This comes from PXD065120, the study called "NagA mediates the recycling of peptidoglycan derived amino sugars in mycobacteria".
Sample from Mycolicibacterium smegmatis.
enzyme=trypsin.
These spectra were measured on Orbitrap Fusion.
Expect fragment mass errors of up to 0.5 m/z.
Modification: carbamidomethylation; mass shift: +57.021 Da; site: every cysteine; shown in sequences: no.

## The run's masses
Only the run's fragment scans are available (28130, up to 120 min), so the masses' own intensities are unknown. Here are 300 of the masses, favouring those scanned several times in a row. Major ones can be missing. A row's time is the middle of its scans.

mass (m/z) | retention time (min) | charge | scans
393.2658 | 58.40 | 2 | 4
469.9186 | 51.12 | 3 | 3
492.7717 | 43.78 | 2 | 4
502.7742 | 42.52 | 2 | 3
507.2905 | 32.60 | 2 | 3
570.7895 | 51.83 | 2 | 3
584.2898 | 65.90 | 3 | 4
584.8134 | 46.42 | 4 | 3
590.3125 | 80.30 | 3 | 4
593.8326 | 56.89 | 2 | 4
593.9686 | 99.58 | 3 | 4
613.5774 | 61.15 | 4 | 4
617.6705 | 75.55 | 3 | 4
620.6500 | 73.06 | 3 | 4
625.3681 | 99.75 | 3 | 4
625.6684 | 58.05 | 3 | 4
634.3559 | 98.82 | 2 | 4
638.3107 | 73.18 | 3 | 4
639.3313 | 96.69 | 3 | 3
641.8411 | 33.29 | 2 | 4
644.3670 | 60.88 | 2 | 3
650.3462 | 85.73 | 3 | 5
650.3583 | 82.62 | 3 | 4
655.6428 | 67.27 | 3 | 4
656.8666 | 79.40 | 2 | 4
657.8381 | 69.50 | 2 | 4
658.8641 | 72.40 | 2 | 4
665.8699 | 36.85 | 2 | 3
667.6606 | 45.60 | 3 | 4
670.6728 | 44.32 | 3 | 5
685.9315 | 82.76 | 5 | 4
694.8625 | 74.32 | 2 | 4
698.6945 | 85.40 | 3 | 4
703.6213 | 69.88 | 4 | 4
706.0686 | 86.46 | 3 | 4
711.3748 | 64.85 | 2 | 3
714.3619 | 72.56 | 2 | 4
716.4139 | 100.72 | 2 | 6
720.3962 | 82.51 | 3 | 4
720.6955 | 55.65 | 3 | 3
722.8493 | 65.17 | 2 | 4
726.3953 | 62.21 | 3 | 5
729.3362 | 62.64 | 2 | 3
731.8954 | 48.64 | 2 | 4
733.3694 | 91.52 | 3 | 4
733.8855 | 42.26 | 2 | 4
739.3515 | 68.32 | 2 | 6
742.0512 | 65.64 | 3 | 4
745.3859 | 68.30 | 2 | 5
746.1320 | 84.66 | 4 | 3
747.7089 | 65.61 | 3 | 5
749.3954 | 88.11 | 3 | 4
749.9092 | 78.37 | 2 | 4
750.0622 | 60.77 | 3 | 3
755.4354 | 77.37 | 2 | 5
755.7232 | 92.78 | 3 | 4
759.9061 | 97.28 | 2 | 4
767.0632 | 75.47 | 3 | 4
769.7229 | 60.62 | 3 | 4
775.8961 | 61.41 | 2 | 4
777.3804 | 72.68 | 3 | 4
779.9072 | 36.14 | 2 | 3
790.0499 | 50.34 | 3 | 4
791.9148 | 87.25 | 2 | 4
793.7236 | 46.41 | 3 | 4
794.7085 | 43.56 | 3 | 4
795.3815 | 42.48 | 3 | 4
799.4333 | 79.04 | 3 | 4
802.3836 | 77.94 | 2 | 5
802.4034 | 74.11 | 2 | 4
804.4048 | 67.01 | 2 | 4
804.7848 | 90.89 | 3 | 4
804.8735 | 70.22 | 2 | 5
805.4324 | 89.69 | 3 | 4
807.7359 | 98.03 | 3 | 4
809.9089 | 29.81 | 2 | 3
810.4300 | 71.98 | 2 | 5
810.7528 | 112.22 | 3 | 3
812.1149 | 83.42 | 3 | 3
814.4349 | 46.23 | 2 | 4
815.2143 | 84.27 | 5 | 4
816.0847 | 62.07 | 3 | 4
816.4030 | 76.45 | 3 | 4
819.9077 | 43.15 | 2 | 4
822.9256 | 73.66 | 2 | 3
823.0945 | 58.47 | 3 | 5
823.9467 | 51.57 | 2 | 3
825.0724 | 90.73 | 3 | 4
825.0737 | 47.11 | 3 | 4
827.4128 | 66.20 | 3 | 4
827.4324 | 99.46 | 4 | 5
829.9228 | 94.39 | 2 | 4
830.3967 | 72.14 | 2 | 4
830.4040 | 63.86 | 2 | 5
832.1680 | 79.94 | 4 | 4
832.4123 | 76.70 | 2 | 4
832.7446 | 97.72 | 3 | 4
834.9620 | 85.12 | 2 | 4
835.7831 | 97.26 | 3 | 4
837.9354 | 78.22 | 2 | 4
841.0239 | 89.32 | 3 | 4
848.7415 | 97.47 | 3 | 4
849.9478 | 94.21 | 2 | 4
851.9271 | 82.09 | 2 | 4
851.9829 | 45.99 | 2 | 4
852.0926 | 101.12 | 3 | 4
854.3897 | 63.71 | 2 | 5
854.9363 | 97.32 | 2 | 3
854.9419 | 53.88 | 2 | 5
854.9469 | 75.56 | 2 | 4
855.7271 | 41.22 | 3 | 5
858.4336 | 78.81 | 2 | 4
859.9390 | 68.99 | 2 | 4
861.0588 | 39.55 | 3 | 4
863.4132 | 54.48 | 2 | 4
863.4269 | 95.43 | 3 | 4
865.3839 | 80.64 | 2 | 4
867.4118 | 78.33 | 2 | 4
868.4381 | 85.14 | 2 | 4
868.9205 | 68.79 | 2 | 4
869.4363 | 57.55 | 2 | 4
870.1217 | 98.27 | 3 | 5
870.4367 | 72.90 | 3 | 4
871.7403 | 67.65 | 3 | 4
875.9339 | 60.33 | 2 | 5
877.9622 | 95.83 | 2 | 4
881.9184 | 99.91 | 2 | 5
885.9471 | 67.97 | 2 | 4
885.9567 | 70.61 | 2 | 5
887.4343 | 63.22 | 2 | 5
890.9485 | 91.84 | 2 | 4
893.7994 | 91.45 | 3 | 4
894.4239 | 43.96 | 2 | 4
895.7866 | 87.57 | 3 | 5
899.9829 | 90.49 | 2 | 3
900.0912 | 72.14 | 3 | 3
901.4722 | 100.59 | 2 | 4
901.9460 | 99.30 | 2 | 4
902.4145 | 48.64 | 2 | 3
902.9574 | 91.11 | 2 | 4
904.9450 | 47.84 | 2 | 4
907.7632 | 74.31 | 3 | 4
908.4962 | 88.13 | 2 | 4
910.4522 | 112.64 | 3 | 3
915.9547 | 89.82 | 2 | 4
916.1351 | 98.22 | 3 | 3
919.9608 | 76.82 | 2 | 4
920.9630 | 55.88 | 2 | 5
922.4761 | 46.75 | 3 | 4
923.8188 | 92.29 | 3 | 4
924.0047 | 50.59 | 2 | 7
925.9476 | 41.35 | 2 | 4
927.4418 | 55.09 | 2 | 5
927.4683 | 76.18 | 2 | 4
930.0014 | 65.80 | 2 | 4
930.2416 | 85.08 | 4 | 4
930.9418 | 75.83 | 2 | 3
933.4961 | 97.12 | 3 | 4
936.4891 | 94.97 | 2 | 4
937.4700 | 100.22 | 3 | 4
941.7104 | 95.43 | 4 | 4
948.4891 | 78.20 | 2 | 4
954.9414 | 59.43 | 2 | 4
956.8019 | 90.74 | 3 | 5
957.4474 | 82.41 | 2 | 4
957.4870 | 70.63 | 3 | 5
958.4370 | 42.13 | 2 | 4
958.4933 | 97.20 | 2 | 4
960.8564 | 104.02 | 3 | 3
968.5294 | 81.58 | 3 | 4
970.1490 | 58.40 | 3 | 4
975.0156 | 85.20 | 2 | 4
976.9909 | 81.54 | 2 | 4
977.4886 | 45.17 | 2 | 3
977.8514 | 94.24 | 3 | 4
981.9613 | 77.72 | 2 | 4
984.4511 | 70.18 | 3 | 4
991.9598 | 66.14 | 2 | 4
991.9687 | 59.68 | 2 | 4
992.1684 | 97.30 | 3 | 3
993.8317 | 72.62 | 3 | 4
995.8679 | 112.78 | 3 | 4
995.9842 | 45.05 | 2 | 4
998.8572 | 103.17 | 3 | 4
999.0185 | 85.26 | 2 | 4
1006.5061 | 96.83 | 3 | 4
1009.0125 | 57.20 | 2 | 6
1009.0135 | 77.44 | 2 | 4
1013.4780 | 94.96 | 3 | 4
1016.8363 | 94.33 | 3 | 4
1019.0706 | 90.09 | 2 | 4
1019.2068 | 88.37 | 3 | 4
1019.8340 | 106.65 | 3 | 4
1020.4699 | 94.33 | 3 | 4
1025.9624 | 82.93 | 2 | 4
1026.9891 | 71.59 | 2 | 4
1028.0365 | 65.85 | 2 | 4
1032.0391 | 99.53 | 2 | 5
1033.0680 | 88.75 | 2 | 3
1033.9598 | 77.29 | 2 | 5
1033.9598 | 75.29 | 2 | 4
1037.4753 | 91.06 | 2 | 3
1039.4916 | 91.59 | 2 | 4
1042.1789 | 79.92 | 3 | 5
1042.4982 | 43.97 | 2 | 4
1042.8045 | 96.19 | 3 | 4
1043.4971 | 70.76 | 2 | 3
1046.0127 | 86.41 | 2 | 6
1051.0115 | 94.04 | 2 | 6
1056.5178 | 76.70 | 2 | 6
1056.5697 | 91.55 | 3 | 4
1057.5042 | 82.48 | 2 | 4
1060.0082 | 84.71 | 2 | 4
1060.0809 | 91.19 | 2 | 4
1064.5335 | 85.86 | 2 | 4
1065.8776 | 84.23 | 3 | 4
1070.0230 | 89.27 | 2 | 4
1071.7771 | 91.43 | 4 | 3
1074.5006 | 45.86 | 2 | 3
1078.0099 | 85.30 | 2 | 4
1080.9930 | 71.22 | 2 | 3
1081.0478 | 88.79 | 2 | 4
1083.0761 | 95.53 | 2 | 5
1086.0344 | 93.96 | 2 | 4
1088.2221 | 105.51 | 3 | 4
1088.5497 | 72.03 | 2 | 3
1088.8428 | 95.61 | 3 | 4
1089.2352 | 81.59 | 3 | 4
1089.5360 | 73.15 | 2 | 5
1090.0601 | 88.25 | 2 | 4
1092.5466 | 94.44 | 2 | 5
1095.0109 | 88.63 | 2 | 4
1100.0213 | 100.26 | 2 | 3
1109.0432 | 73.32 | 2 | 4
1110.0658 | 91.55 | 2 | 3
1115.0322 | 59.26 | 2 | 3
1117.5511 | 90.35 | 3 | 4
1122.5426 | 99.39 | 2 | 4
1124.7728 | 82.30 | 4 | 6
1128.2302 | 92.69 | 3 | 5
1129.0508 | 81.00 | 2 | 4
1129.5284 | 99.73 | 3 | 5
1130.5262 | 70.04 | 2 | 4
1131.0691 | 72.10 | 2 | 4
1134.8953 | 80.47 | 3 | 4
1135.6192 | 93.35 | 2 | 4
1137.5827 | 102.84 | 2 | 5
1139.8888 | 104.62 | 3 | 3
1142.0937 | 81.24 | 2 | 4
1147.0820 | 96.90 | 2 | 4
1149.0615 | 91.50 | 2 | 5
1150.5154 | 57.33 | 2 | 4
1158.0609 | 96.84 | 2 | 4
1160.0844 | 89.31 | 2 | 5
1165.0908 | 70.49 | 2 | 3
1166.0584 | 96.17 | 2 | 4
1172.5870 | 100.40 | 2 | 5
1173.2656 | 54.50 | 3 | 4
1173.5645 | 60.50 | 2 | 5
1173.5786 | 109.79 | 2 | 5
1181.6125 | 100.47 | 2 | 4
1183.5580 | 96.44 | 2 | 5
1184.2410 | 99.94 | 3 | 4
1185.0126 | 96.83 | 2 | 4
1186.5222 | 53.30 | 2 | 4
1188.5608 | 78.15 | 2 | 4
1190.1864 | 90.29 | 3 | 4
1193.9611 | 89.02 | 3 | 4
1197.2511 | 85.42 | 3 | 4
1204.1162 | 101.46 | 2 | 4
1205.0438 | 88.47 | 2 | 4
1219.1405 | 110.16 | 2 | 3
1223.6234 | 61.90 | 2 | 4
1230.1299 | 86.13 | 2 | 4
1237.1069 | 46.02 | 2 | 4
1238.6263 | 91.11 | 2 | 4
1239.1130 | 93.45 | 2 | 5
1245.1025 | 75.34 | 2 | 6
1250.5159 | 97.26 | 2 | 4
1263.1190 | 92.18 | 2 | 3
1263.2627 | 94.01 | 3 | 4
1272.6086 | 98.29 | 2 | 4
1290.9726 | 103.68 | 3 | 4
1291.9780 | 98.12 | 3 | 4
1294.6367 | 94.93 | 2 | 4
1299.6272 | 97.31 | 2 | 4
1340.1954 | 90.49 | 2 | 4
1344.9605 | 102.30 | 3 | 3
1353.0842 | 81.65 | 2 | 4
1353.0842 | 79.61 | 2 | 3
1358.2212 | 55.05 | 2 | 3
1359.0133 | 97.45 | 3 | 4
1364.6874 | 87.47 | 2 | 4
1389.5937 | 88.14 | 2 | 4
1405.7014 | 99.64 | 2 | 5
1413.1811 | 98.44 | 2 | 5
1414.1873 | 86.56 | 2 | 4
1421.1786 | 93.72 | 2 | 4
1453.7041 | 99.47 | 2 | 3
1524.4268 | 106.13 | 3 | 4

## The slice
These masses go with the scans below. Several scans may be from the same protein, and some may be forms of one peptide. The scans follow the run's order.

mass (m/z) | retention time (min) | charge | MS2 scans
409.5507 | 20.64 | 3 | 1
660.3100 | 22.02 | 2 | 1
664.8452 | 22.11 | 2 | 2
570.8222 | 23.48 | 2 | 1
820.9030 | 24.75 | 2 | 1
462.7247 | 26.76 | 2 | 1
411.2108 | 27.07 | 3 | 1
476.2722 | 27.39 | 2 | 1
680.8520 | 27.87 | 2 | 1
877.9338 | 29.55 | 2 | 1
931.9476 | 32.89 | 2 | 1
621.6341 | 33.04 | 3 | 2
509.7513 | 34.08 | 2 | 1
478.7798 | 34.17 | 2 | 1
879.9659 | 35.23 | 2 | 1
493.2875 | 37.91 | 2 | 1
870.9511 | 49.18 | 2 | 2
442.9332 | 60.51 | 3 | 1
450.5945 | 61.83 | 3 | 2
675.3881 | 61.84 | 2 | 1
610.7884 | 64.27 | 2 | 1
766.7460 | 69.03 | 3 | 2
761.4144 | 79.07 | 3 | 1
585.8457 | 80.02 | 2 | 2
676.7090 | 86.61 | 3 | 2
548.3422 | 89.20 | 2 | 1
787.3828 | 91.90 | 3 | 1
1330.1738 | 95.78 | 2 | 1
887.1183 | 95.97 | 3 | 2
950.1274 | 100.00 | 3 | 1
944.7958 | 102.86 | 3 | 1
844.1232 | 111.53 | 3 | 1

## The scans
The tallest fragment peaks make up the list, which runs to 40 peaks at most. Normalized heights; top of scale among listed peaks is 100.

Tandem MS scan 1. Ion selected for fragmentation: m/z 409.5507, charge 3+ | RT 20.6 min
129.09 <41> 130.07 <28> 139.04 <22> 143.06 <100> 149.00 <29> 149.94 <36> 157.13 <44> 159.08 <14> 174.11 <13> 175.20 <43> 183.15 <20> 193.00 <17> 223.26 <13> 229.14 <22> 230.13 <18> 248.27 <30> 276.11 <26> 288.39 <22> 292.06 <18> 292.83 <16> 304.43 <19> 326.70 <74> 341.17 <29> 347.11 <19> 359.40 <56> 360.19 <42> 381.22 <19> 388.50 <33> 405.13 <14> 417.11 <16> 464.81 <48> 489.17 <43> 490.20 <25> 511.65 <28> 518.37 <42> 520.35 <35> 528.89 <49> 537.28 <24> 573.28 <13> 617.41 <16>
Marked peaks:
- y1, 175.20
- y3, 359.40
- y5^2, 326.70
- y7^2, 464.81
- y8^2, 528.89
- b5^2, 288.39
- y1-H2O, 157.13
- y3-H2O, 341.17
- a2, 143.06
Rank 1: AVQFEHRPSR [very high, 98%]

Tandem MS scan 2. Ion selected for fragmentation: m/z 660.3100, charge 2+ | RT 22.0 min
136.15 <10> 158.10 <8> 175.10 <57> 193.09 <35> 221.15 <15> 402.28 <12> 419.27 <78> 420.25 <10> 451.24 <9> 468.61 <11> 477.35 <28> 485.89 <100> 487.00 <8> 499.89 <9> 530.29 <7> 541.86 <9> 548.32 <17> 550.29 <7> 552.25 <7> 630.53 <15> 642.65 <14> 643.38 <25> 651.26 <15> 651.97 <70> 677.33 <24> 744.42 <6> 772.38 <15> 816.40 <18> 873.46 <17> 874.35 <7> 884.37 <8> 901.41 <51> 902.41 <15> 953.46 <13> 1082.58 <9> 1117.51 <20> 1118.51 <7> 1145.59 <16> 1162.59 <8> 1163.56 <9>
Marked peaks:
- y1, 175.10
- y3, 419.27
- y4, 548.32
- y5, 677.33
- y7^2, 485.89
- y8^2, 550.29
- b2, 221.15
- b5, 643.38
- b6, 772.38
- b7, 901.41
- b7^2, 451.24
- b8^2, 499.89
- b9, 1145.59
- y1-NH3, 158.10
- y3-NH3, 402.28
- y4-H2O, 530.29
- y6-NH3, 816.40
- y7-NH3, 953.46
- y8-NH3, 1082.58
- b7-NH3, 884.37
- a2, 193.09
- a6, 744.42
- a7, 873.46
- a9, 1117.51
- prec-H2O^2, 651.26
- immonium Y, 136.15
- y3 iso1, 420.25
- b7 iso1, 902.41
Rank 1: GYEHREEPFR [very high, 99%]

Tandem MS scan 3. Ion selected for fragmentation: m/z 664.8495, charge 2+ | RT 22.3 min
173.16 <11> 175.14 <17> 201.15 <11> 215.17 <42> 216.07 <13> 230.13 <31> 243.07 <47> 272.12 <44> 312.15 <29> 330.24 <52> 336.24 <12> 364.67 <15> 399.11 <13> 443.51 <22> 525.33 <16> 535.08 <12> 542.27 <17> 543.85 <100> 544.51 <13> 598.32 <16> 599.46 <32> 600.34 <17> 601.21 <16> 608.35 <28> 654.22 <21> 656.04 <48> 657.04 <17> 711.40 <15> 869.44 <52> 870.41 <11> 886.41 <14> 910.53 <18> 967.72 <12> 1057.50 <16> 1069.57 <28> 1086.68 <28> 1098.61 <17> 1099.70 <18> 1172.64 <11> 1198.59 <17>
Marked peaks:
- y1, 175.14
- y2, 272.12
- y4, 542.27
- y5^2, 336.24
- y7, 886.41
- y9, 1086.68
- y9^2, 543.85
- y10^2, 608.35
- b2, 243.07
- b3, 330.24
- b9, 1057.50
- y4-NH3, 525.33
- y7-NH3, 869.44
- y9-NH3, 1069.57
- y10-NH3, 1198.59
- y10-H2O^2, 599.46
- b3-H2O, 312.15
- a2, 215.17
- prec-H2O^2, 656.04
- y7-NH3 iso1, 870.41
Rank 1: IESLSQENRPR [very high, 99%]

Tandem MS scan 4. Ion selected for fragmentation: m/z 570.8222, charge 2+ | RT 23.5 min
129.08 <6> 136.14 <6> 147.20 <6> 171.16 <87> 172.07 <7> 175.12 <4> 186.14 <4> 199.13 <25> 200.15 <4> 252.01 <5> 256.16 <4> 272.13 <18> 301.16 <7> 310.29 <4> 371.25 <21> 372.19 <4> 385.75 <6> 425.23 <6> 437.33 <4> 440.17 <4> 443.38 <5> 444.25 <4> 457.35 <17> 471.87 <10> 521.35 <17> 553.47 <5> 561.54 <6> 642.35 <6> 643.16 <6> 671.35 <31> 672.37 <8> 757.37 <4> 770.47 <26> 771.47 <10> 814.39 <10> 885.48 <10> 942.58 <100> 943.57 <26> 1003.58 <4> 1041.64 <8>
Marked peaks:
- y1, 147.20
- y3, 301.16
- y4, 457.35
- y6, 671.35
- y7, 770.47
- y7^2, 385.75
- y8, 885.48
- y8^2, 443.38
- y9, 942.58
- y9^2, 471.87
- y10, 1041.64
- y10^2, 521.35
- b2, 199.13
- b3, 256.16
- b4, 371.25
- y1-H2O, 129.08
- y2-H2O, 186.14
- a2, 171.16
- b4 iso1, 372.19
- y6 iso1, 672.37
- y7 iso1, 771.47
- y9 iso1, 943.57
Rank 1: VVGDVVDRPGK [very high, 99%]

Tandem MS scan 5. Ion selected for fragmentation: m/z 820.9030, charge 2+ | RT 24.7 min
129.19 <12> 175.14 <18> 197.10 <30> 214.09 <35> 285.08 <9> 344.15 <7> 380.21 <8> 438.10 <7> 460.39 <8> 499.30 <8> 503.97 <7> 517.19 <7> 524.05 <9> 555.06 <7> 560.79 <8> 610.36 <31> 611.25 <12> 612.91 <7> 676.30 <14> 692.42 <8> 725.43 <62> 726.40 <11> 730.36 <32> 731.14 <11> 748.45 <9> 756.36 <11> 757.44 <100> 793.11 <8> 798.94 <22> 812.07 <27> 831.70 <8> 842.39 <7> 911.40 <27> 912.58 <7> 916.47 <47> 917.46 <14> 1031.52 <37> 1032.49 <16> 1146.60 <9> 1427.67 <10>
Marked peaks:
- y1, 175.14
- y8, 730.36
- y10, 916.47
- y11, 1031.52
- y12, 1146.60
- y15, 1427.67
- b2, 214.09
- b6, 610.36
- b7, 725.43
- b9, 911.40
- y3-H2O, 285.08
- y9-NH3, 842.39
- b2-NH3, 197.10
- prec-H2O^2, 812.07
- b6 iso1, 611.25
- b7 iso1, 726.40
- b9 iso1, 912.58
- y10 iso1, 917.46
- y11 iso1, 1032.49
Rank 1: GRPALDDGEPTGATAGR [high, 90%]

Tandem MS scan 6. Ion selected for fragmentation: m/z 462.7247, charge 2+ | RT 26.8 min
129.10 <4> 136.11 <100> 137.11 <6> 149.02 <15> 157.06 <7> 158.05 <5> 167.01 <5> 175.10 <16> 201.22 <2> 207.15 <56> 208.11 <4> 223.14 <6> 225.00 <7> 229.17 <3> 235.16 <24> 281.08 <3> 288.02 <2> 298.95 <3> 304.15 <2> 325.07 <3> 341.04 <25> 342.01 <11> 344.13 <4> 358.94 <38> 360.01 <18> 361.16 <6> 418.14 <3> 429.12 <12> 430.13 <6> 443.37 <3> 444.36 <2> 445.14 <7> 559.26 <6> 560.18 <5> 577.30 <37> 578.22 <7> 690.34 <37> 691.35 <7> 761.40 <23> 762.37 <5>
Marked peaks:
- y1, 175.10
- y2, 304.15
- y3, 361.16
- y5, 577.30
- y6, 690.34
- y7, 761.40
- b2, 235.16
- y1-H2O, 157.06
- y3-NH3, 344.13
- y5-H2O, 559.26
- a2, 207.15
- y5 iso1, 578.22
- y6 iso1, 691.35
- y7 iso1, 762.37
Rank 1: YAIDTGER [very high, 99%]

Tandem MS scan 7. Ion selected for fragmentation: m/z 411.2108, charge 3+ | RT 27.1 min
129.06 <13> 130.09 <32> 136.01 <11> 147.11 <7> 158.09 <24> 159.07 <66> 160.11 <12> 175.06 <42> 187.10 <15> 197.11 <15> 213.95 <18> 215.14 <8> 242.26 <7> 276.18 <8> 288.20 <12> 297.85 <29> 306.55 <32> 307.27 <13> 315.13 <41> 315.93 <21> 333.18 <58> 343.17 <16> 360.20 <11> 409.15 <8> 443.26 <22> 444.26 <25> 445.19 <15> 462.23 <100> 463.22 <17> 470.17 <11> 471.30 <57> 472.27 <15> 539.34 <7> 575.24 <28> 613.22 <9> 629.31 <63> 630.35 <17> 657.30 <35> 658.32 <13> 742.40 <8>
Marked peaks:
- y1, 175.06
- y2, 276.18
- y3, 333.18
- y4, 462.23
- y5, 575.24
- y5^2, 288.20
- b3, 343.17
- b4, 471.30
- b5, 657.30
- y1-NH3, 158.09
- y4-H2O, 444.26
- b2-NH3, 197.11
- a3, 315.13
- a4, 443.26
- a6, 742.40
- b8-NH3^2 or b8-H2O^2, 470.17
- immonium W, 159.07
- y4 iso1, 463.22
- b4 iso1, 472.27
- b5 iso1, 658.32
Rank 1: GREQWIEGTR [very high, 99%]

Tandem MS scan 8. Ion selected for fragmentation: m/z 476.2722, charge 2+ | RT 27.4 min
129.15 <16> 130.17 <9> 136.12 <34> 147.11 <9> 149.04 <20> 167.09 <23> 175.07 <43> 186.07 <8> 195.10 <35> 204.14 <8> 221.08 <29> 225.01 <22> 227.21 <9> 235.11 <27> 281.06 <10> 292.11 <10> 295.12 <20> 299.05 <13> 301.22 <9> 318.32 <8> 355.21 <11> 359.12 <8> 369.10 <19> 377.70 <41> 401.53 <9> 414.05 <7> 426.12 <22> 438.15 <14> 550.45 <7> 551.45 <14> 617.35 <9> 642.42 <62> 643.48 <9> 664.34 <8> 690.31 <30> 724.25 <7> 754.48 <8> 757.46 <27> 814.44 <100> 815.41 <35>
Marked peaks:
- y1, 175.07
- y6, 642.42
- y7, 757.46
- y8, 814.44
- b2, 195.10
- b5, 438.15
- b7, 664.34
- b3-H2O, 292.11
- a2, 167.09
- y6 iso1, 643.48
- y8 iso1, 815.41
Rank 1: HGDGAILIR [very high, 99%]

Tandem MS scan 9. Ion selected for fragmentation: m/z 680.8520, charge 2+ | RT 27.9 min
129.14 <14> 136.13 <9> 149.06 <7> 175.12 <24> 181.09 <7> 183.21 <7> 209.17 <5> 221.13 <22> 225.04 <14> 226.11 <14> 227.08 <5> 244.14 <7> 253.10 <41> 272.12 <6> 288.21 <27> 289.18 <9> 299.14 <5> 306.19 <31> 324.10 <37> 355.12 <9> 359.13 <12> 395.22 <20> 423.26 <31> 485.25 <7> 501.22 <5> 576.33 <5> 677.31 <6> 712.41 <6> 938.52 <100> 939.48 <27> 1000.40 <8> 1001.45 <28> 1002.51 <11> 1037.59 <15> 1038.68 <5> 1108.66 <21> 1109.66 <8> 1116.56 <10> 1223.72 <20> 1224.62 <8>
Marked peaks:
- y1, 175.12
- y6, 712.41
- y8, 938.52
- y9, 1037.59
- y10, 1108.66
- y11, 1223.72
- b2, 253.10
- b3, 324.10
- b4, 423.26
- b3-H2O, 306.19
- b9-H2O, 1000.40
- b9-NH3, 1001.45
- a2, 225.04
- a4, 395.22
- y8 iso1, 939.48
- b9-NH3 iso1, 1002.51
- y9 iso1, 1038.68
- y10 iso1, 1109.66
- y11 iso1, 1224.62
Rank 1: HDAVPEQLQPAR [very high, 99%]

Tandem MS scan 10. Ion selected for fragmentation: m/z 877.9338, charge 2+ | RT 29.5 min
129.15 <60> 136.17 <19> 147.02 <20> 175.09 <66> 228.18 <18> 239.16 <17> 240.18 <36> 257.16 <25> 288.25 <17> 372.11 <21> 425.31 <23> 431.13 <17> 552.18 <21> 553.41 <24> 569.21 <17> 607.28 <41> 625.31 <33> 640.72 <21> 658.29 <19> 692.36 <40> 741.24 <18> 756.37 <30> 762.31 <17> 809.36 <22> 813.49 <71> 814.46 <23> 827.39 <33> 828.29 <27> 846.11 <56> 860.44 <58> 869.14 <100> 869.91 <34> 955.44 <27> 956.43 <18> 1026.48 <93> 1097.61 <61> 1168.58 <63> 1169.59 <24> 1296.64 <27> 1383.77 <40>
Marked peaks:
- y1, 175.09
- y2, 288.25
- y3, 425.31
- y5, 625.31
- y6, 756.37
- y7, 827.39
- y8, 955.44
- y9, 1026.48
- y10, 1097.61
- y11, 1168.58
- y12, 1296.64
- y13, 1383.77
- y13^2, 692.36
- b2, 257.16
- b3, 372.11
- b6, 658.29
- y5-H2O, 607.28
- y7-H2O, 809.36
- b2-H2O, 239.16
- b2-NH3, 240.18
- b5-H2O, 569.21
- a4, 431.13
- prec-H2O^2, 869.14
- y8 iso1, 956.43
- y11 iso1, 1169.59
Rank 1: KQDSQAAAQAMAEHIR [very high, 99%]

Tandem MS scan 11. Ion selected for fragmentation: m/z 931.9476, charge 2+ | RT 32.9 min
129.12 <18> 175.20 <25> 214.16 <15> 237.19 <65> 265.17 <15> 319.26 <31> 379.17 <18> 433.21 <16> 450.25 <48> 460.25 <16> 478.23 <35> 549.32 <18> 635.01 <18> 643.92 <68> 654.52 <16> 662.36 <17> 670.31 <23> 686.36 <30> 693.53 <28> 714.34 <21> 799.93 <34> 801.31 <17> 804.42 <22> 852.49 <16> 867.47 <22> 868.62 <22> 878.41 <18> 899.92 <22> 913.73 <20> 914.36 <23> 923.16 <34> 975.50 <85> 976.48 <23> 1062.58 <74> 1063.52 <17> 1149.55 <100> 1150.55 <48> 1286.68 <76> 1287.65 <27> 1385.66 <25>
Marked peaks:
- y1, 175.20
- y3, 319.26
- y5, 549.32
- y6, 662.36
- y8, 878.41
- y9, 975.50
- y10, 1062.58
- y11, 1149.55
- y12, 1286.68
- y12^2, 643.92
- y13, 1385.66
- y13^2, 693.53
- y16^2, 799.93
- b2, 265.17
- b4, 379.17
- b5, 478.23
- b7, 714.34
- b8, 801.31
- y2-H2O, 214.16
- y12-H2O^2, 635.01
- b5-H2O, 460.25
- a2, 237.19
- a5, 450.25
- a7, 686.36
- prec-H2O^2, 923.16
- y9 iso1, 976.48
- y10 iso1, 1063.52
- y11 iso1, 1150.55
- y12 iso1, 1287.65
Rank 1: TYGGVVHSSPSELTESGR [very high, 99%]

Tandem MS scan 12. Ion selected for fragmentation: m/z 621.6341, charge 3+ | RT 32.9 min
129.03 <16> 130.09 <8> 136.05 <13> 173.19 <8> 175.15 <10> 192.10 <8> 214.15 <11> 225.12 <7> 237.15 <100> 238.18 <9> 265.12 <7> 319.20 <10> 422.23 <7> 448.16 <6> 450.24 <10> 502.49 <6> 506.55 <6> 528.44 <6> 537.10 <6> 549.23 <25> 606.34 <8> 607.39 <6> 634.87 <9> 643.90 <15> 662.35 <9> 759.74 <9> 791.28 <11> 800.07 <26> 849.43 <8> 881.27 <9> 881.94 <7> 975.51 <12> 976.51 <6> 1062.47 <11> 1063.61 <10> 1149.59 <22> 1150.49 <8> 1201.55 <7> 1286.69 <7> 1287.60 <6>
The same neutral mass as scan 11, in a different charge state and at about the same time. Shared peaks include that scan's y5, y6, y9, y10, y11, y12, y12^2 and y16^2.
Marked peaks:
- y1, 175.15
- y3, 319.20
- y4, 448.16
- y5, 549.23
- y6, 662.35
- y9, 975.51
- y10, 1062.47
- y11, 1149.59
- y12, 1286.69
- y12^2, 643.90
- y16^2, 800.07
- y17^2, 881.27
- b2, 265.12
- b11^2, 537.10
- b12, 1201.55
- y2-H2O, 214.15
- y12-H2O^2, 634.87
- a2, 237.15
- a5, 450.24
- immonium Y, 136.05
- y9 iso1, 976.51
- y11 iso1, 1150.49
- y12 iso1, 1287.60
Rank 1: TYGGVVHSSPSELTESGR [very high, 99%]

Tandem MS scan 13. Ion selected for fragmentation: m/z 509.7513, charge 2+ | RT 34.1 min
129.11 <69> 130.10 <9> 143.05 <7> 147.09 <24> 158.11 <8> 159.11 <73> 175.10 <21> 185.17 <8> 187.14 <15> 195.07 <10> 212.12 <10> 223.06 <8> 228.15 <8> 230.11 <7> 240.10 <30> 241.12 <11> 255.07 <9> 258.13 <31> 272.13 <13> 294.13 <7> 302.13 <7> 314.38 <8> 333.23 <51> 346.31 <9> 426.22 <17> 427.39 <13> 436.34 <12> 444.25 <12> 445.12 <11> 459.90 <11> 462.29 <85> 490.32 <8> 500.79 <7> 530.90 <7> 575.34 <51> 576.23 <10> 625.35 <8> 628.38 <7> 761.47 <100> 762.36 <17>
Relative to scan 7, this peptide measures about 213.12 Da lighter. The peaks in common include scan 7's y1, y3, y4 and y5. Shifted by that mass: scan 7's b4 to 258.13 (b2 here), b5 to 444.25 (b3 here).
Marked peaks:
- y1, 175.10
- y3, 333.23
- y4, 462.29
- y5, 575.34
- y6, 761.47
- b2, 258.13
- b3, 444.25
- y1-NH3, 158.11
- b2-H2O, 240.10
- b3-H2O, 426.22
- a2, 230.11
- prec-H2O^2, 500.79
- immonium W, 159.11
- y5 iso1, 576.23
- y6 iso1, 762.36
Rank 1: EQWIEGTR [very high, 99%]

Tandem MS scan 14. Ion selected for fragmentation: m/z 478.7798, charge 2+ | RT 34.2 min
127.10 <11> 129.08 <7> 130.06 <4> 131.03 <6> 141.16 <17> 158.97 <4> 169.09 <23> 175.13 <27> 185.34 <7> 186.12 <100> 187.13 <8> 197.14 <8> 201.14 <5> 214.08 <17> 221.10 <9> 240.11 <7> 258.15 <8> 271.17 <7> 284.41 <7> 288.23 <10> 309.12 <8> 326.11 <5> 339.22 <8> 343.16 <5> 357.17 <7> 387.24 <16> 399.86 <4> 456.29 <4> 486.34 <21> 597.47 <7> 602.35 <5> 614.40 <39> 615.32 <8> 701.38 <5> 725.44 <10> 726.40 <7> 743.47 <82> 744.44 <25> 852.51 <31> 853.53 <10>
Marked peaks:
- y1, 175.13
- y2, 288.23
- y3, 387.24
- y4, 486.34
- y5, 614.40
- y6, 743.47
- b2, 214.08
- b3, 343.16
- y2-NH3, 271.17
- y5-NH3, 597.47
- y6-H2O, 725.44
- b2-NH3, 197.14
- b3-NH3, 326.11
- a2, 186.12
- y5 iso1, 615.32
- y6 iso1, 744.44
Rank 1: NVEQVVIR [very high, 99%]

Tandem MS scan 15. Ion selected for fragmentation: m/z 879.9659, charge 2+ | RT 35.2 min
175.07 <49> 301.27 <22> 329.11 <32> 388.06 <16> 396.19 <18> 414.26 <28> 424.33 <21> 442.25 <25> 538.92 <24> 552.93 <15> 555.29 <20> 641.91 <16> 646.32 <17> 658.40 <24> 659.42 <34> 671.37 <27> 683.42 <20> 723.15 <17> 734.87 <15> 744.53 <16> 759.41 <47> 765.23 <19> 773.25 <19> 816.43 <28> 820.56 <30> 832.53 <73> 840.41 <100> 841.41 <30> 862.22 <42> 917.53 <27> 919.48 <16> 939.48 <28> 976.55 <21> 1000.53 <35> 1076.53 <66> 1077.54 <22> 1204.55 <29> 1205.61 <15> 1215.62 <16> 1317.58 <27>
Marked peaks:
- y1, 175.07
- y5, 646.32
- y7, 840.41
- y8, 939.48
- y9, 1076.53
- y9^2, 538.92
- y10, 1204.55
- y11, 1317.58
- y11^2, 659.42
- y13^2, 744.53
- b4, 329.11
- b5, 442.25
- b6, 555.29
- b7, 683.42
- b8, 820.56
- b9, 919.48
- b10, 976.55
- b5-H2O, 424.33
- a4, 301.27
- a5, 414.26
- y7 iso1, 841.41
- y9 iso1, 1077.54
- y10 iso1, 1205.61
Rank 1: LGTGILQHVGHEENVR [very high, 99%]

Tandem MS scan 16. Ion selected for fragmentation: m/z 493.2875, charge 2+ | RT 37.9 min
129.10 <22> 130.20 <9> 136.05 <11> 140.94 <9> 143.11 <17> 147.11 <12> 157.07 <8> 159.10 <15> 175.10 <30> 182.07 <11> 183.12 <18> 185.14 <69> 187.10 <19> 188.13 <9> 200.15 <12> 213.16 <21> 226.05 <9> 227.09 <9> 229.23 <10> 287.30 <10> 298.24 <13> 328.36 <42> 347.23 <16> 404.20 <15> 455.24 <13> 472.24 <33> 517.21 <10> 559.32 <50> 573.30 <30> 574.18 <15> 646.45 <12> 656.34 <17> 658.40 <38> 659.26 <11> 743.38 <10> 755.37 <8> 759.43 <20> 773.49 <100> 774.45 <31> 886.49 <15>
Marked peaks:
- y1, 175.10
- y4, 472.24
- y5, 559.32
- y6, 658.40
- y7, 773.49
- y8, 886.49
- b2, 213.16
- b3, 328.36
- y1-H2O, 157.07
- y4-NH3, 455.24
- y7-H2O, 755.37
- a2, 185.14
- y6 iso1, 659.26
- y7 iso1, 774.45
Rank 1: VLDVSPVTR [very high, 99%]

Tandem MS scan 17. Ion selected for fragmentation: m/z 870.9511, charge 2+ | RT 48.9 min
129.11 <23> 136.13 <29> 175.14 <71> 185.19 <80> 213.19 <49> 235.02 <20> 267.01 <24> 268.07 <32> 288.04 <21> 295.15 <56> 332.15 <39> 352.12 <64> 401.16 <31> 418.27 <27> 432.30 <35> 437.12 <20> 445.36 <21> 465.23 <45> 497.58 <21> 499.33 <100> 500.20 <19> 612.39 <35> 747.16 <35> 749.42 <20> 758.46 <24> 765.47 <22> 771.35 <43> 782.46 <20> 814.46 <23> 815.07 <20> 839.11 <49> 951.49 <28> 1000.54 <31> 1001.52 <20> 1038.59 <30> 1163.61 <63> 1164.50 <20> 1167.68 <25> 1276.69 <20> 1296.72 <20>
Marked peaks:
- y1, 175.14
- y4, 499.33
- y5, 612.39
- y6, 749.42
- y8, 951.49
- y9, 1038.59
- y10, 1167.68
- y11, 1296.72
- y14^2, 814.46
- b2, 185.19
- b3, 332.15
- b4, 445.36
- y4 iso1, 500.20
Rank 1: IAM[Oxidation]IEESTTHLPNLR [very high, 99%]

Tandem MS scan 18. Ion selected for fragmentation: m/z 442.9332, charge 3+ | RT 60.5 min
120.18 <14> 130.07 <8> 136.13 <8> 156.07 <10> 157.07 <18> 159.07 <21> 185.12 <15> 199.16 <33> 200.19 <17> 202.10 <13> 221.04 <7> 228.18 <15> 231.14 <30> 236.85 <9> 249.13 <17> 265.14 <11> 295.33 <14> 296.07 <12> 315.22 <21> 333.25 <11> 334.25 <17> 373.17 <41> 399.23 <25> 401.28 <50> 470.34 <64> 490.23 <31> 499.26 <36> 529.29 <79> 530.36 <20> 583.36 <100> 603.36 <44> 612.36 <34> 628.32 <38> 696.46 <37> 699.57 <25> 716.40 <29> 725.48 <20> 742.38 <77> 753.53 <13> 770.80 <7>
Marked peaks:
- y3, 401.28
- y4^2, 236.85
- y6, 699.57
- b2^2, 130.07
- b3, 373.17
- b6, 628.32
- b7, 742.38
- y1-H2O, 157.07
Rank 1: RTDALANIALLR [very high, 99%]

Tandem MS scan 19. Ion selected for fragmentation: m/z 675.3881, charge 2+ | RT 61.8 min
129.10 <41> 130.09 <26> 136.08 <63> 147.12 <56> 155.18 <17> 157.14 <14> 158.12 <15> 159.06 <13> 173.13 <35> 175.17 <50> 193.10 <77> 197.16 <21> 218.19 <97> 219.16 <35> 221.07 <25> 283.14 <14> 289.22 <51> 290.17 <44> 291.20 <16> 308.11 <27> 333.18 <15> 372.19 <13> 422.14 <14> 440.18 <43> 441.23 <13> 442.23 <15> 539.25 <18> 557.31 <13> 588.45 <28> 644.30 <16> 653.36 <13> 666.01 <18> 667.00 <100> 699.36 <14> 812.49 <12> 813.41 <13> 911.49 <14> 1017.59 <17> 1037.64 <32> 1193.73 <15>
Marked peaks:
- y1, 175.17
- y9, 1037.64
- y11, 1193.73
- b5, 557.31
- b7, 699.36
- b8, 812.49
- b9, 911.49
- y1-H2O, 157.14
- y1-NH3, 158.12
- y3-NH3, 422.14
- b2-NH3, 197.16
- b5-H2O, 539.25
- a1, 129.10
- b11^2 or y11-H2O^2, 588.45
- immonium Y, 136.08
Rank 1: RGVPFAALVTYR [very high, 99%]

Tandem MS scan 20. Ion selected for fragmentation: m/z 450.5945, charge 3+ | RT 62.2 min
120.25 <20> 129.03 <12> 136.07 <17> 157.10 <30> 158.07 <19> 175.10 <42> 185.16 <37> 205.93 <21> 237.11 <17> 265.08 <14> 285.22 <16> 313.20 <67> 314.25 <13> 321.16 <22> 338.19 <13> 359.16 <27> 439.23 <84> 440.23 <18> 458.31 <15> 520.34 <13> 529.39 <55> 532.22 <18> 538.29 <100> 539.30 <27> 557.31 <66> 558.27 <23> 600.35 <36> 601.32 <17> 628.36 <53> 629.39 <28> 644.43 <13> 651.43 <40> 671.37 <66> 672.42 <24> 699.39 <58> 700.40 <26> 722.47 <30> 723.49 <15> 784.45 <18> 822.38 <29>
Same neutral mass as scan 19, in a different charge state and at about the same time. Recurring here: that scan's b5, b7 and y1.
Marked peaks:
- y1, 175.10
- y2, 338.19
- y3, 439.23
- y4, 538.29
- y5, 651.43
- y6, 722.47
- b3, 313.20
- b4^2, 205.93
- b5, 557.31
- b6, 628.36
- b7, 699.39
- y2-NH3, 321.16
- y4-H2O, 520.34
- a1, 129.03
- a3, 285.22
- y1-H2O or b3^2, 157.10
- immonium Y, 136.07
- y3 iso1, 440.23
- b5 iso1, 558.27
- b6 iso1, 629.39
- b7 iso1, 700.40
- y6 iso1, 723.49
Rank 1: RGVPFAALVTYR [very high, 99%]

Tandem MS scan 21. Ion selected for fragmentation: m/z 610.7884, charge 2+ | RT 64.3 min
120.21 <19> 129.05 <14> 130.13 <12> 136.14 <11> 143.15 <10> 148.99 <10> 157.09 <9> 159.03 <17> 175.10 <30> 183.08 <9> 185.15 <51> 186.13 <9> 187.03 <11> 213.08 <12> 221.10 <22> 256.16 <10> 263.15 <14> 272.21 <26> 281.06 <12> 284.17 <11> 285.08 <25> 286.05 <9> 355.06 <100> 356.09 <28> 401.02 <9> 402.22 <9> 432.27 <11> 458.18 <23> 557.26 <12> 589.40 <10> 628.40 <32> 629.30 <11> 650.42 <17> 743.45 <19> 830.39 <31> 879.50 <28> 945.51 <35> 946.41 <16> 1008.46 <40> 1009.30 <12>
Marked peaks:
- y1, 175.10
- y2, 272.21
- y3, 458.18
- y4, 557.26
- y5, 628.40
- y6, 743.45
- y7, 830.39
- y8, 945.51
- b2, 129.05
- y1-H2O, 157.09
- immonium F, 120.21
- immonium W, 159.03
- y5 iso1, 629.30
- y8 iso1, 946.41
Rank 1: AGFDSDAVWPR [very high, 99%]

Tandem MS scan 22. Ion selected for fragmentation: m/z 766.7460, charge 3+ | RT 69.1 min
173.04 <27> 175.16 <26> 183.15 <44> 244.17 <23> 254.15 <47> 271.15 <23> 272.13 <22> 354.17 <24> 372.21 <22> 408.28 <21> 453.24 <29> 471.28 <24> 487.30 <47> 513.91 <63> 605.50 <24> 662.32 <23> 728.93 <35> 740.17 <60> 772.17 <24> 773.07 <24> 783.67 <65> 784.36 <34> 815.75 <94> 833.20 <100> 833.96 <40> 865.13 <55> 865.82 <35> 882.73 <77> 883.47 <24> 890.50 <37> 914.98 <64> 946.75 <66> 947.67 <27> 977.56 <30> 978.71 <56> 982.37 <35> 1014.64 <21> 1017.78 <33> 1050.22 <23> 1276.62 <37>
Marked peaks:
- y1, 175.16
- y5, 487.30
- y8^2, 408.28
- y15^2, 772.17
- y16^2, 815.75
- y17^2, 865.13
- y18^2, 914.98
- y20^2, 978.71
- b6, 471.28
- b2-H2O, 183.15
- b3-H2O, 254.15
- b6-H2O, 453.24
- a2, 173.04
- a5, 372.21
- a3 or y5^2, 244.17
Rank 1: VTAAGAVVSGVIPM[Oxidation]VDRGDIAAGR [high, 90%]

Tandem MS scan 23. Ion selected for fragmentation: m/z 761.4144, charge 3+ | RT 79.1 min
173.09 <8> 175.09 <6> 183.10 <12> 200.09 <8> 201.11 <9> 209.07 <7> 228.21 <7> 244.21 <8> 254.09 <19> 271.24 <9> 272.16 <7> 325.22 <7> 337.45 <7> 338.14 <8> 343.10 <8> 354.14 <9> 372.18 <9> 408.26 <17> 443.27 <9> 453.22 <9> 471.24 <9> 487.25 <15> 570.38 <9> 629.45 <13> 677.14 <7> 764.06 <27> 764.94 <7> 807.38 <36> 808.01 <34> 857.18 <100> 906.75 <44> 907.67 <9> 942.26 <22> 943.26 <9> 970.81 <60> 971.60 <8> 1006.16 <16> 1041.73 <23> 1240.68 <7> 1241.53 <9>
Relative to scan 22, this peptide measures about 15.99 Da lighter. The peaks in common include that scan's b6, y1, y5 and y8^2. Moved by the same mass, divided by the ion's charge: scan 22's y15^2 to 764.06, y16^2 to 807.38, y17^2 to 857.18, y18^2 to 906.75, y20^2 to 970.81.
Marked peaks:
- y1, 175.09
- y5, 487.25
- y8^2, 408.26
- y12^2, 629.45
- y15^2, 764.06
- y16^2, 807.38
- y17^2, 857.18
- y18^2, 906.75
- y19^2, 942.26
- y20^2, 970.81
- y21^2, 1006.16
- y22^2, 1041.73
- b2, 201.11
- b4, 343.10
- b6, 471.24
- b7, 570.38
- y12-NH3, 1240.68
- b2-H2O, 183.10
- b3-H2O, 254.09
- b4-H2O, 325.22
- b6-H2O, 453.22
- a2, 173.09
- a5, 372.18
- a6, 443.27
Rank 1: VTAAGAVVSGVIPMVDRGDIAAGR [very high, 99%]

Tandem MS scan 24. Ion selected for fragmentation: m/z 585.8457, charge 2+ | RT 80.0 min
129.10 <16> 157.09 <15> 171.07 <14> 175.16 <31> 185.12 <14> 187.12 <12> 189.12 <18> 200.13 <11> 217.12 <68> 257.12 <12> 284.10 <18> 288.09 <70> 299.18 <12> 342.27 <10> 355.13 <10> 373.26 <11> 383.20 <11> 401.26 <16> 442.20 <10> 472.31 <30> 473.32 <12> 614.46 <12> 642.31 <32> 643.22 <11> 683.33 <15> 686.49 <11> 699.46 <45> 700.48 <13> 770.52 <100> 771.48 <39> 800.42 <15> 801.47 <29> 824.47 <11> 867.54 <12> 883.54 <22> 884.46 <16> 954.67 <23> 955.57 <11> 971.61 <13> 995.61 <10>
Marked peaks:
- y1, 175.16
- y6, 699.46
- y7, 770.52
- y9, 954.67
- b2, 217.12
- y1-H2O, 157.09
- b2-NH3, 200.13
- b4-H2O, 383.20
- a2, 189.12
- a4, 373.26
- b3 or y2, 288.09
- b4 or y3, 401.26
- y4 or b5, 472.31
- b9 or y8, 883.54
- y6 iso1, 700.48
- y7 iso1, 771.48
- y9 iso1, 955.57
Rank 1: TDALANIALLR [very high, 99%]

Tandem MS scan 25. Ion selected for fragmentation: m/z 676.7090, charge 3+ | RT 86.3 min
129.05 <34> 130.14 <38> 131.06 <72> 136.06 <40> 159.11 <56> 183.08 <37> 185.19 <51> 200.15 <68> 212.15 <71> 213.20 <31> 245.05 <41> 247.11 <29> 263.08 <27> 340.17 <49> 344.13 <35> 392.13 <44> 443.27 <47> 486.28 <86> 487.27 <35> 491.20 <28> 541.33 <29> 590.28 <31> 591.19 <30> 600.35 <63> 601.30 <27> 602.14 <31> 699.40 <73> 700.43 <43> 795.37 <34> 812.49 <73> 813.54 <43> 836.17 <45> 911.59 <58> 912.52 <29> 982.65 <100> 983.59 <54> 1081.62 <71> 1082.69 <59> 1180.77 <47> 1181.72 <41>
Marked peaks:
- y4, 486.28
- y5, 600.35
- y6, 699.40
- y7, 812.49
- y8, 911.59
- y9, 982.65
- y10, 1081.62
- y10^2, 541.33
- y11, 1180.77
- y15^2, 836.17
- b2, 159.11
- b3-H2O, 212.15
- b4-H2O, 340.17
- a2, 131.06
- y4 iso1, 487.27
- y5 iso1, 601.30
- y6 iso1, 700.43
- y7 iso1, 813.54
- y8 iso1, 912.52
- y9 iso1, 983.59
- y10 iso1, 1082.69
- y11 iso1, 1181.72
Rank 1: ASAQFDEVVVAVLVNPNKK [very high, 99%]

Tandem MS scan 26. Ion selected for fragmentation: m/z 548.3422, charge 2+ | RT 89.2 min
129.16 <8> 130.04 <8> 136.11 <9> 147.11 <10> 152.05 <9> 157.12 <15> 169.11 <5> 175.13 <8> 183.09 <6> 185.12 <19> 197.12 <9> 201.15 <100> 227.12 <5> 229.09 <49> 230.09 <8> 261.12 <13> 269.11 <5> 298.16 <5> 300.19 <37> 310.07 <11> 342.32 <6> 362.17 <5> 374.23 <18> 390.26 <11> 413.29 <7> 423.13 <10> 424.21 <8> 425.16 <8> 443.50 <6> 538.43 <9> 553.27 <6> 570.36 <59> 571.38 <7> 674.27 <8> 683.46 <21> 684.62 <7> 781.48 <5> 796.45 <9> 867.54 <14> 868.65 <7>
Marked peaks:
- y1, 147.11
- y2, 261.12
- y3, 374.23
- y5, 570.36
- y6, 683.46
- y6^2, 342.32
- y7, 796.45
- y8, 867.54
- b2, 229.09
- b3, 300.19
- b4, 413.29
- y1-H2O, 129.16
- y5-NH3, 553.27
- a2, 201.15
- y5 iso1, 571.38
- y6 iso1, 684.62
- y8 iso1, 868.65
Rank 1: DLAIIPVLNK [very high, 99%]

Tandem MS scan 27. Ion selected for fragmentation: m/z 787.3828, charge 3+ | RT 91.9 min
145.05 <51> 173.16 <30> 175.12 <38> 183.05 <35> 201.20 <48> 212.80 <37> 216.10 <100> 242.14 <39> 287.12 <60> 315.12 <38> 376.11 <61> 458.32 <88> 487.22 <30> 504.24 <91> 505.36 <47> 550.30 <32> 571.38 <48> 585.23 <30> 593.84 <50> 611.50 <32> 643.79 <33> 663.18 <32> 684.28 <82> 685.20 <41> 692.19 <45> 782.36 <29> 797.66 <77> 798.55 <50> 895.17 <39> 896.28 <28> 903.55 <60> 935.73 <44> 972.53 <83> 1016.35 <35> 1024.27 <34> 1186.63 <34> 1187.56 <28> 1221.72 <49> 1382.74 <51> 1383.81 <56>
Marked peaks:
- y1, 175.12
- y4, 550.30
- y7^2, 458.32
- y8, 972.53
- y8^2, 487.22
- y10, 1186.63
- y10^2, 593.84
- y11^2, 643.79
- y12, 1382.74
- y12^2, 692.19
- y16^2, 895.17
- b2, 145.05
- b3, 216.10
- b4, 315.12
- y10 iso1, 1187.56
Rank 1: SGAVCPGSFDPVTLGHIDVFER [very high, 99%]

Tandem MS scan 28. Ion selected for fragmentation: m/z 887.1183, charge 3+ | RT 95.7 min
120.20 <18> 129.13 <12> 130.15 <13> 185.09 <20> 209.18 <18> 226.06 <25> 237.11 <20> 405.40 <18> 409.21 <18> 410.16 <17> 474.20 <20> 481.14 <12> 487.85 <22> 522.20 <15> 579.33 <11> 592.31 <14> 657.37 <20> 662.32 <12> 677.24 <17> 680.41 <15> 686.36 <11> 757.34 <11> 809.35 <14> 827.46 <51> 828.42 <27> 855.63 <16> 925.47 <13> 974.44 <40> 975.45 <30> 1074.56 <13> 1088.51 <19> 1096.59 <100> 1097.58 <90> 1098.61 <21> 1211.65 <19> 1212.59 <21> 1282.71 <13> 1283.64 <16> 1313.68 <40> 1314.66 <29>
Marked peaks:
- y6, 592.31
- y9, 925.47
- y10, 1088.51
- y12, 1313.68
- y12^2, 657.37
- b2, 237.11
- b6, 579.33
- b7, 680.41
- b8, 827.46
- b9, 974.44
- b9^2, 487.85
- y1-H2O, 129.13
- y1-NH3, 130.15
- b7-H2O, 662.32
- b8-H2O, 809.35
- a2, 209.18
- y23^2 or b23-H2O^2, 1212.59
- immonium F, 120.20
- b8 iso1, 828.42
- b9 iso1, 975.45
- y12 iso1, 1314.66
Rank 1: HVAGVDTFFVATTPQYSFVSSSLAK [high, 90%]

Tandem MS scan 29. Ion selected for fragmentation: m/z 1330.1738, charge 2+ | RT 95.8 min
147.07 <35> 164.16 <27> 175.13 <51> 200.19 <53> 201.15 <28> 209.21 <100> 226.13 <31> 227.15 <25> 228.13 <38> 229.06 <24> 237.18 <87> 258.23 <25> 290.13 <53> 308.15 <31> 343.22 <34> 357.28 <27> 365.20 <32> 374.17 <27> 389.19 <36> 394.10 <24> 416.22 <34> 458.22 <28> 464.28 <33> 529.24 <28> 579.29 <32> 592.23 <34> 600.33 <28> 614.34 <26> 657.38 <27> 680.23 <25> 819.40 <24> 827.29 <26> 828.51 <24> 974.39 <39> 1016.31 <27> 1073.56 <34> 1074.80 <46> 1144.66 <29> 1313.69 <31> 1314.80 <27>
The same neutral mass as scan 28, at another charge and at about the same time. Recurring here: scan 28's b2, b6, b7, b8, b9, y6, y12 and y12^2.
Marked peaks:
- y1, 147.07
- y6, 592.23
- y12, 1313.69
- y12^2, 657.38
- b2, 237.18
- b3, 308.15
- b4, 365.20
- b5, 464.28
- b6, 579.29
- b7, 680.23
- b8, 827.29
- b9, 974.39
- b10, 1073.56
- b11, 1144.66
- y2-H2O, 200.19
- b3-H2O, 290.13
- b12-H2O^2, 614.34
- a2, 209.21
- y12 iso1, 1314.80
Rank 1: HVAGVDTFFVATTPQYSFVSSSLAK [very high, 99%]

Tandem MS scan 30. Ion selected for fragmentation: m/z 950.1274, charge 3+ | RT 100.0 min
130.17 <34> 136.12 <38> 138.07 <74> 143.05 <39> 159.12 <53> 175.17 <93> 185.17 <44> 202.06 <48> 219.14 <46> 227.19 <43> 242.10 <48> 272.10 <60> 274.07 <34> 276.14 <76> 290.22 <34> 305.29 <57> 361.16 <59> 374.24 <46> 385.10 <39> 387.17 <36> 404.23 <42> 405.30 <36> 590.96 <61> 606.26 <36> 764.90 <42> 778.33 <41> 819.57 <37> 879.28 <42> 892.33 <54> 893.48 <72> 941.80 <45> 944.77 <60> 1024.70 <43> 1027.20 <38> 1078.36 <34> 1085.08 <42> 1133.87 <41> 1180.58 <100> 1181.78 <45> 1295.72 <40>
Marked peaks:
- y3, 305.29
- y4, 404.23
- y6, 606.26
- y12, 1180.58
- y13, 1295.72
- y22^2, 1027.20
- b2, 219.14
- b3, 276.14
- y16^2 or b7-H2O, 778.33
- immonium Y, 136.12
- y12 iso1, 1181.78
Rank 1: AM[Oxidation]GIEYDAVGGLTMGADPLAHGVAMVTGK [high, 90%]

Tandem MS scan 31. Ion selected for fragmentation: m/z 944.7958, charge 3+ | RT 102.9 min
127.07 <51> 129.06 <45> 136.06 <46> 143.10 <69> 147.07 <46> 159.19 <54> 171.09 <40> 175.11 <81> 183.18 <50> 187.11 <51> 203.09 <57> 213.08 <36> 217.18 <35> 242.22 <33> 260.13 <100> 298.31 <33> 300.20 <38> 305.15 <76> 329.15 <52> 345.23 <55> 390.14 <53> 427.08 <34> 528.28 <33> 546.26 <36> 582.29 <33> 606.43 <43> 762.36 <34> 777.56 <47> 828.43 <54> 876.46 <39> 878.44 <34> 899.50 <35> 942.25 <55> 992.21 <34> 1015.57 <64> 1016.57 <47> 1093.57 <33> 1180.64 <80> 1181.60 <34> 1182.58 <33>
Against scan 30, this peptide measures about 15.99 Da lighter. Recurring here: that scan's y3, y6 and y12. Moved by the same mass: scan 30's b2 to 203.09, b3 to 260.13.
Marked peaks:
- y1, 147.07
- y3, 305.15
- y6, 606.43
- y8, 762.36
- y9, 899.50
- y12, 1180.64
- y17^2, 828.43
- y20^2, 942.25
- b2, 203.09
- b3, 260.13
- y1-H2O, 129.06
- a2, 175.11
- immonium Y, 136.06
- y12 iso1, 1181.60
Rank 1: AMGIEYDAVGGLTMGADPLAHGVAMVTGK [high, 90%]

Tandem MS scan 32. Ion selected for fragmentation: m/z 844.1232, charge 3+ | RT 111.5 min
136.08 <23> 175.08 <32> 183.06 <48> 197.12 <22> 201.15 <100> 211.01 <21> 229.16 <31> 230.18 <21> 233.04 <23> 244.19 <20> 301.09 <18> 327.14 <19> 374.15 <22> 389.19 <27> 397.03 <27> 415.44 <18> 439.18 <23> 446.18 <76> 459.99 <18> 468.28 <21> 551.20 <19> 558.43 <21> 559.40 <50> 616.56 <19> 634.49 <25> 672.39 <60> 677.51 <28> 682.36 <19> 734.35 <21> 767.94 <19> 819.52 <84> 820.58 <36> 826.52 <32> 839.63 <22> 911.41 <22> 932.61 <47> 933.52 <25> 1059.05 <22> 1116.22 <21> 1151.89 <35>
Marked peaks:
- y1, 175.08
- y3, 389.19
- y4, 446.18
- y5, 559.40
- y6, 672.39
- y7, 819.52
- y8, 932.61
- y18^3, 682.36
- y19^2, 1059.05
- y20^2, 1116.22
- y21^2, 1151.89
- b2, 229.16
- b2-H2O, 211.01
- b5-H2O, 468.28
- a2, 201.15
- immonium Y, 136.08
- y7 iso1, 820.58
- y8 iso1, 933.52
Rank 1: EVADASLSHPYLDTVLFILGITR [high, 90%]

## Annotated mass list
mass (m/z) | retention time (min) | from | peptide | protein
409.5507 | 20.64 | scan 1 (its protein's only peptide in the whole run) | AVQFEHRPSR | Putative transcriptional regulator (A4ZHT0) (rests on one peptide)
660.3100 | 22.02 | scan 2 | GYEHREEPFR | pyrE
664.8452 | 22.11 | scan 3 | IESLSQENRPR | GntR-family transcriptional regulator (I7FAK8)
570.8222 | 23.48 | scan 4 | VVGDVVDRPGK | serB
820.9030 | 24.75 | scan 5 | GRPALDDGEPTGATAGR | D-Aminoacylase (I7FN75)
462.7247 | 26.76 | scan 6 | YAIDTGER | pyrE
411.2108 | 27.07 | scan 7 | GREQWIEGTR | pyrE
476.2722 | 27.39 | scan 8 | HGDGAILIR | GntR-family transcriptional regulator (I7FAK8)
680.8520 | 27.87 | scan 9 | HDAVPEQLQPAR | Restriction endonuclease (A0QX90)
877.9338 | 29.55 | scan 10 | KQDSQAAAQAMAEHIR | GntR-family transcriptional regulator (I7FAK8)
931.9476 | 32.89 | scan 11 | TYGGVVHSSPSELTESGR | tryptophan synthase (I7G1M3)
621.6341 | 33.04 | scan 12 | TYGGVVHSSPSELTESGR | tryptophan synthase (I7G1M3)
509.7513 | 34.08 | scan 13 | EQWIEGTR | pyrE
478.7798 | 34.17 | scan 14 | NVEQVVIR | serB
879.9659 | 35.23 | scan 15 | LGTGILQHVGHEENVR | D-Aminoacylase (I7FN75)
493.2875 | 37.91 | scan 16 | VLDVSPVTR | Restriction endonuclease (A0QX90)
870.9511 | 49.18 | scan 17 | IAM[Oxidation]IEESTTHLPNLR | coaD
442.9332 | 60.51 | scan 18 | RTDALANIALLR | EthD domain-containing protein (I7FEQ8)
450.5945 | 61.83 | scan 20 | RGVPFAALVTYR | pyrE
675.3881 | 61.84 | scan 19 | RGVPFAALVTYR | pyrE
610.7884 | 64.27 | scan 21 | AGFDSDAVWPR | Restriction endonuclease (A0QX90)
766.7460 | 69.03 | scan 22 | VTAAGAVVSGVIPM[Oxidation]VDRGDIAAGR | pyrE
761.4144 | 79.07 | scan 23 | VTAAGAVVSGVIPMVDRGDIAAGR | pyrE
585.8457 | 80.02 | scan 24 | TDALANIALLR | EthD domain-containing protein (I7FEQ8)
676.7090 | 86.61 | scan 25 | ASAQFDEVVVAVLVNPNKK | coaD
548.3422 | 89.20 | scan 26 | DLAIIPVLNK | lepA
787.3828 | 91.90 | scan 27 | SGAVCPGSFDPVTLGHIDVFER | coaD
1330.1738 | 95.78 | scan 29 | HVAGVDTFFVATTPQYSFVSSSLAK | coaD
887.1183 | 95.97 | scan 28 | HVAGVDTFFVATTPQYSFVSSSLAK | coaD
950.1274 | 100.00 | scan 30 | AM[Oxidation]GIEYDAVGGLTMGADPLAHGVAMVTGK | pyrE
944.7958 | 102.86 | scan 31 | AMGIEYDAVGGLTMGADPLAHGVAMVTGK | pyrE
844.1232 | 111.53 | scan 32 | EVADASLSHPYLDTVLFILGITR | serB

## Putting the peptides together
- Scans 2, 6, 7, 13, 19, 20, 22, 23, 30 and 31: 7 peptides of Orotate phosphoribosyltransferase (pyrE, I7GB03). These scans cover residues 22-31, 46-53, 67-95, 108-117, 144-167 and 171-182 of its 192 residues.
- Scans 3, 8 and 10: 3 peptides of GntR-family transcriptional regulator (MSMEI_2120, I7FAK8). These scans cover residues 70-78, 179-189 and 204-219 of its 230 residues.
- Scans 4, 14 and 32: 3 peptides of phosphoserine phosphatase (serB, A0QRA0). These scans cover residues 39-46, 312-322 and 370-392 of its 413 residues.
- Scans 5 and 15: 2 peptides of D-Aminoacylase (MSMEI_3699, I7FN75). These scans cover residues 384-399 and 506-522 of its 533 residues.
- Scans 9, 16 and 21: 3 peptides of Restriction endonuclease (MSMEG_3214, A0QX90). These scans cover residues 82-92, 288-299 and 308-316 of its 330 residues.
- Scans 17, 25, 27, 28 and 29: 4 peptides of Phosphopantetheine adenylyltransferase (coaD, A0QV16). These scans cover residues 2-42, 51-65 and 107-131 of its 158 residues.
- Scans 18 and 24: 2 peptides of EthD domain-containing protein (MSMEI_3487, I7FEQ8). These scans cover residues 115-126 of its 247 residues.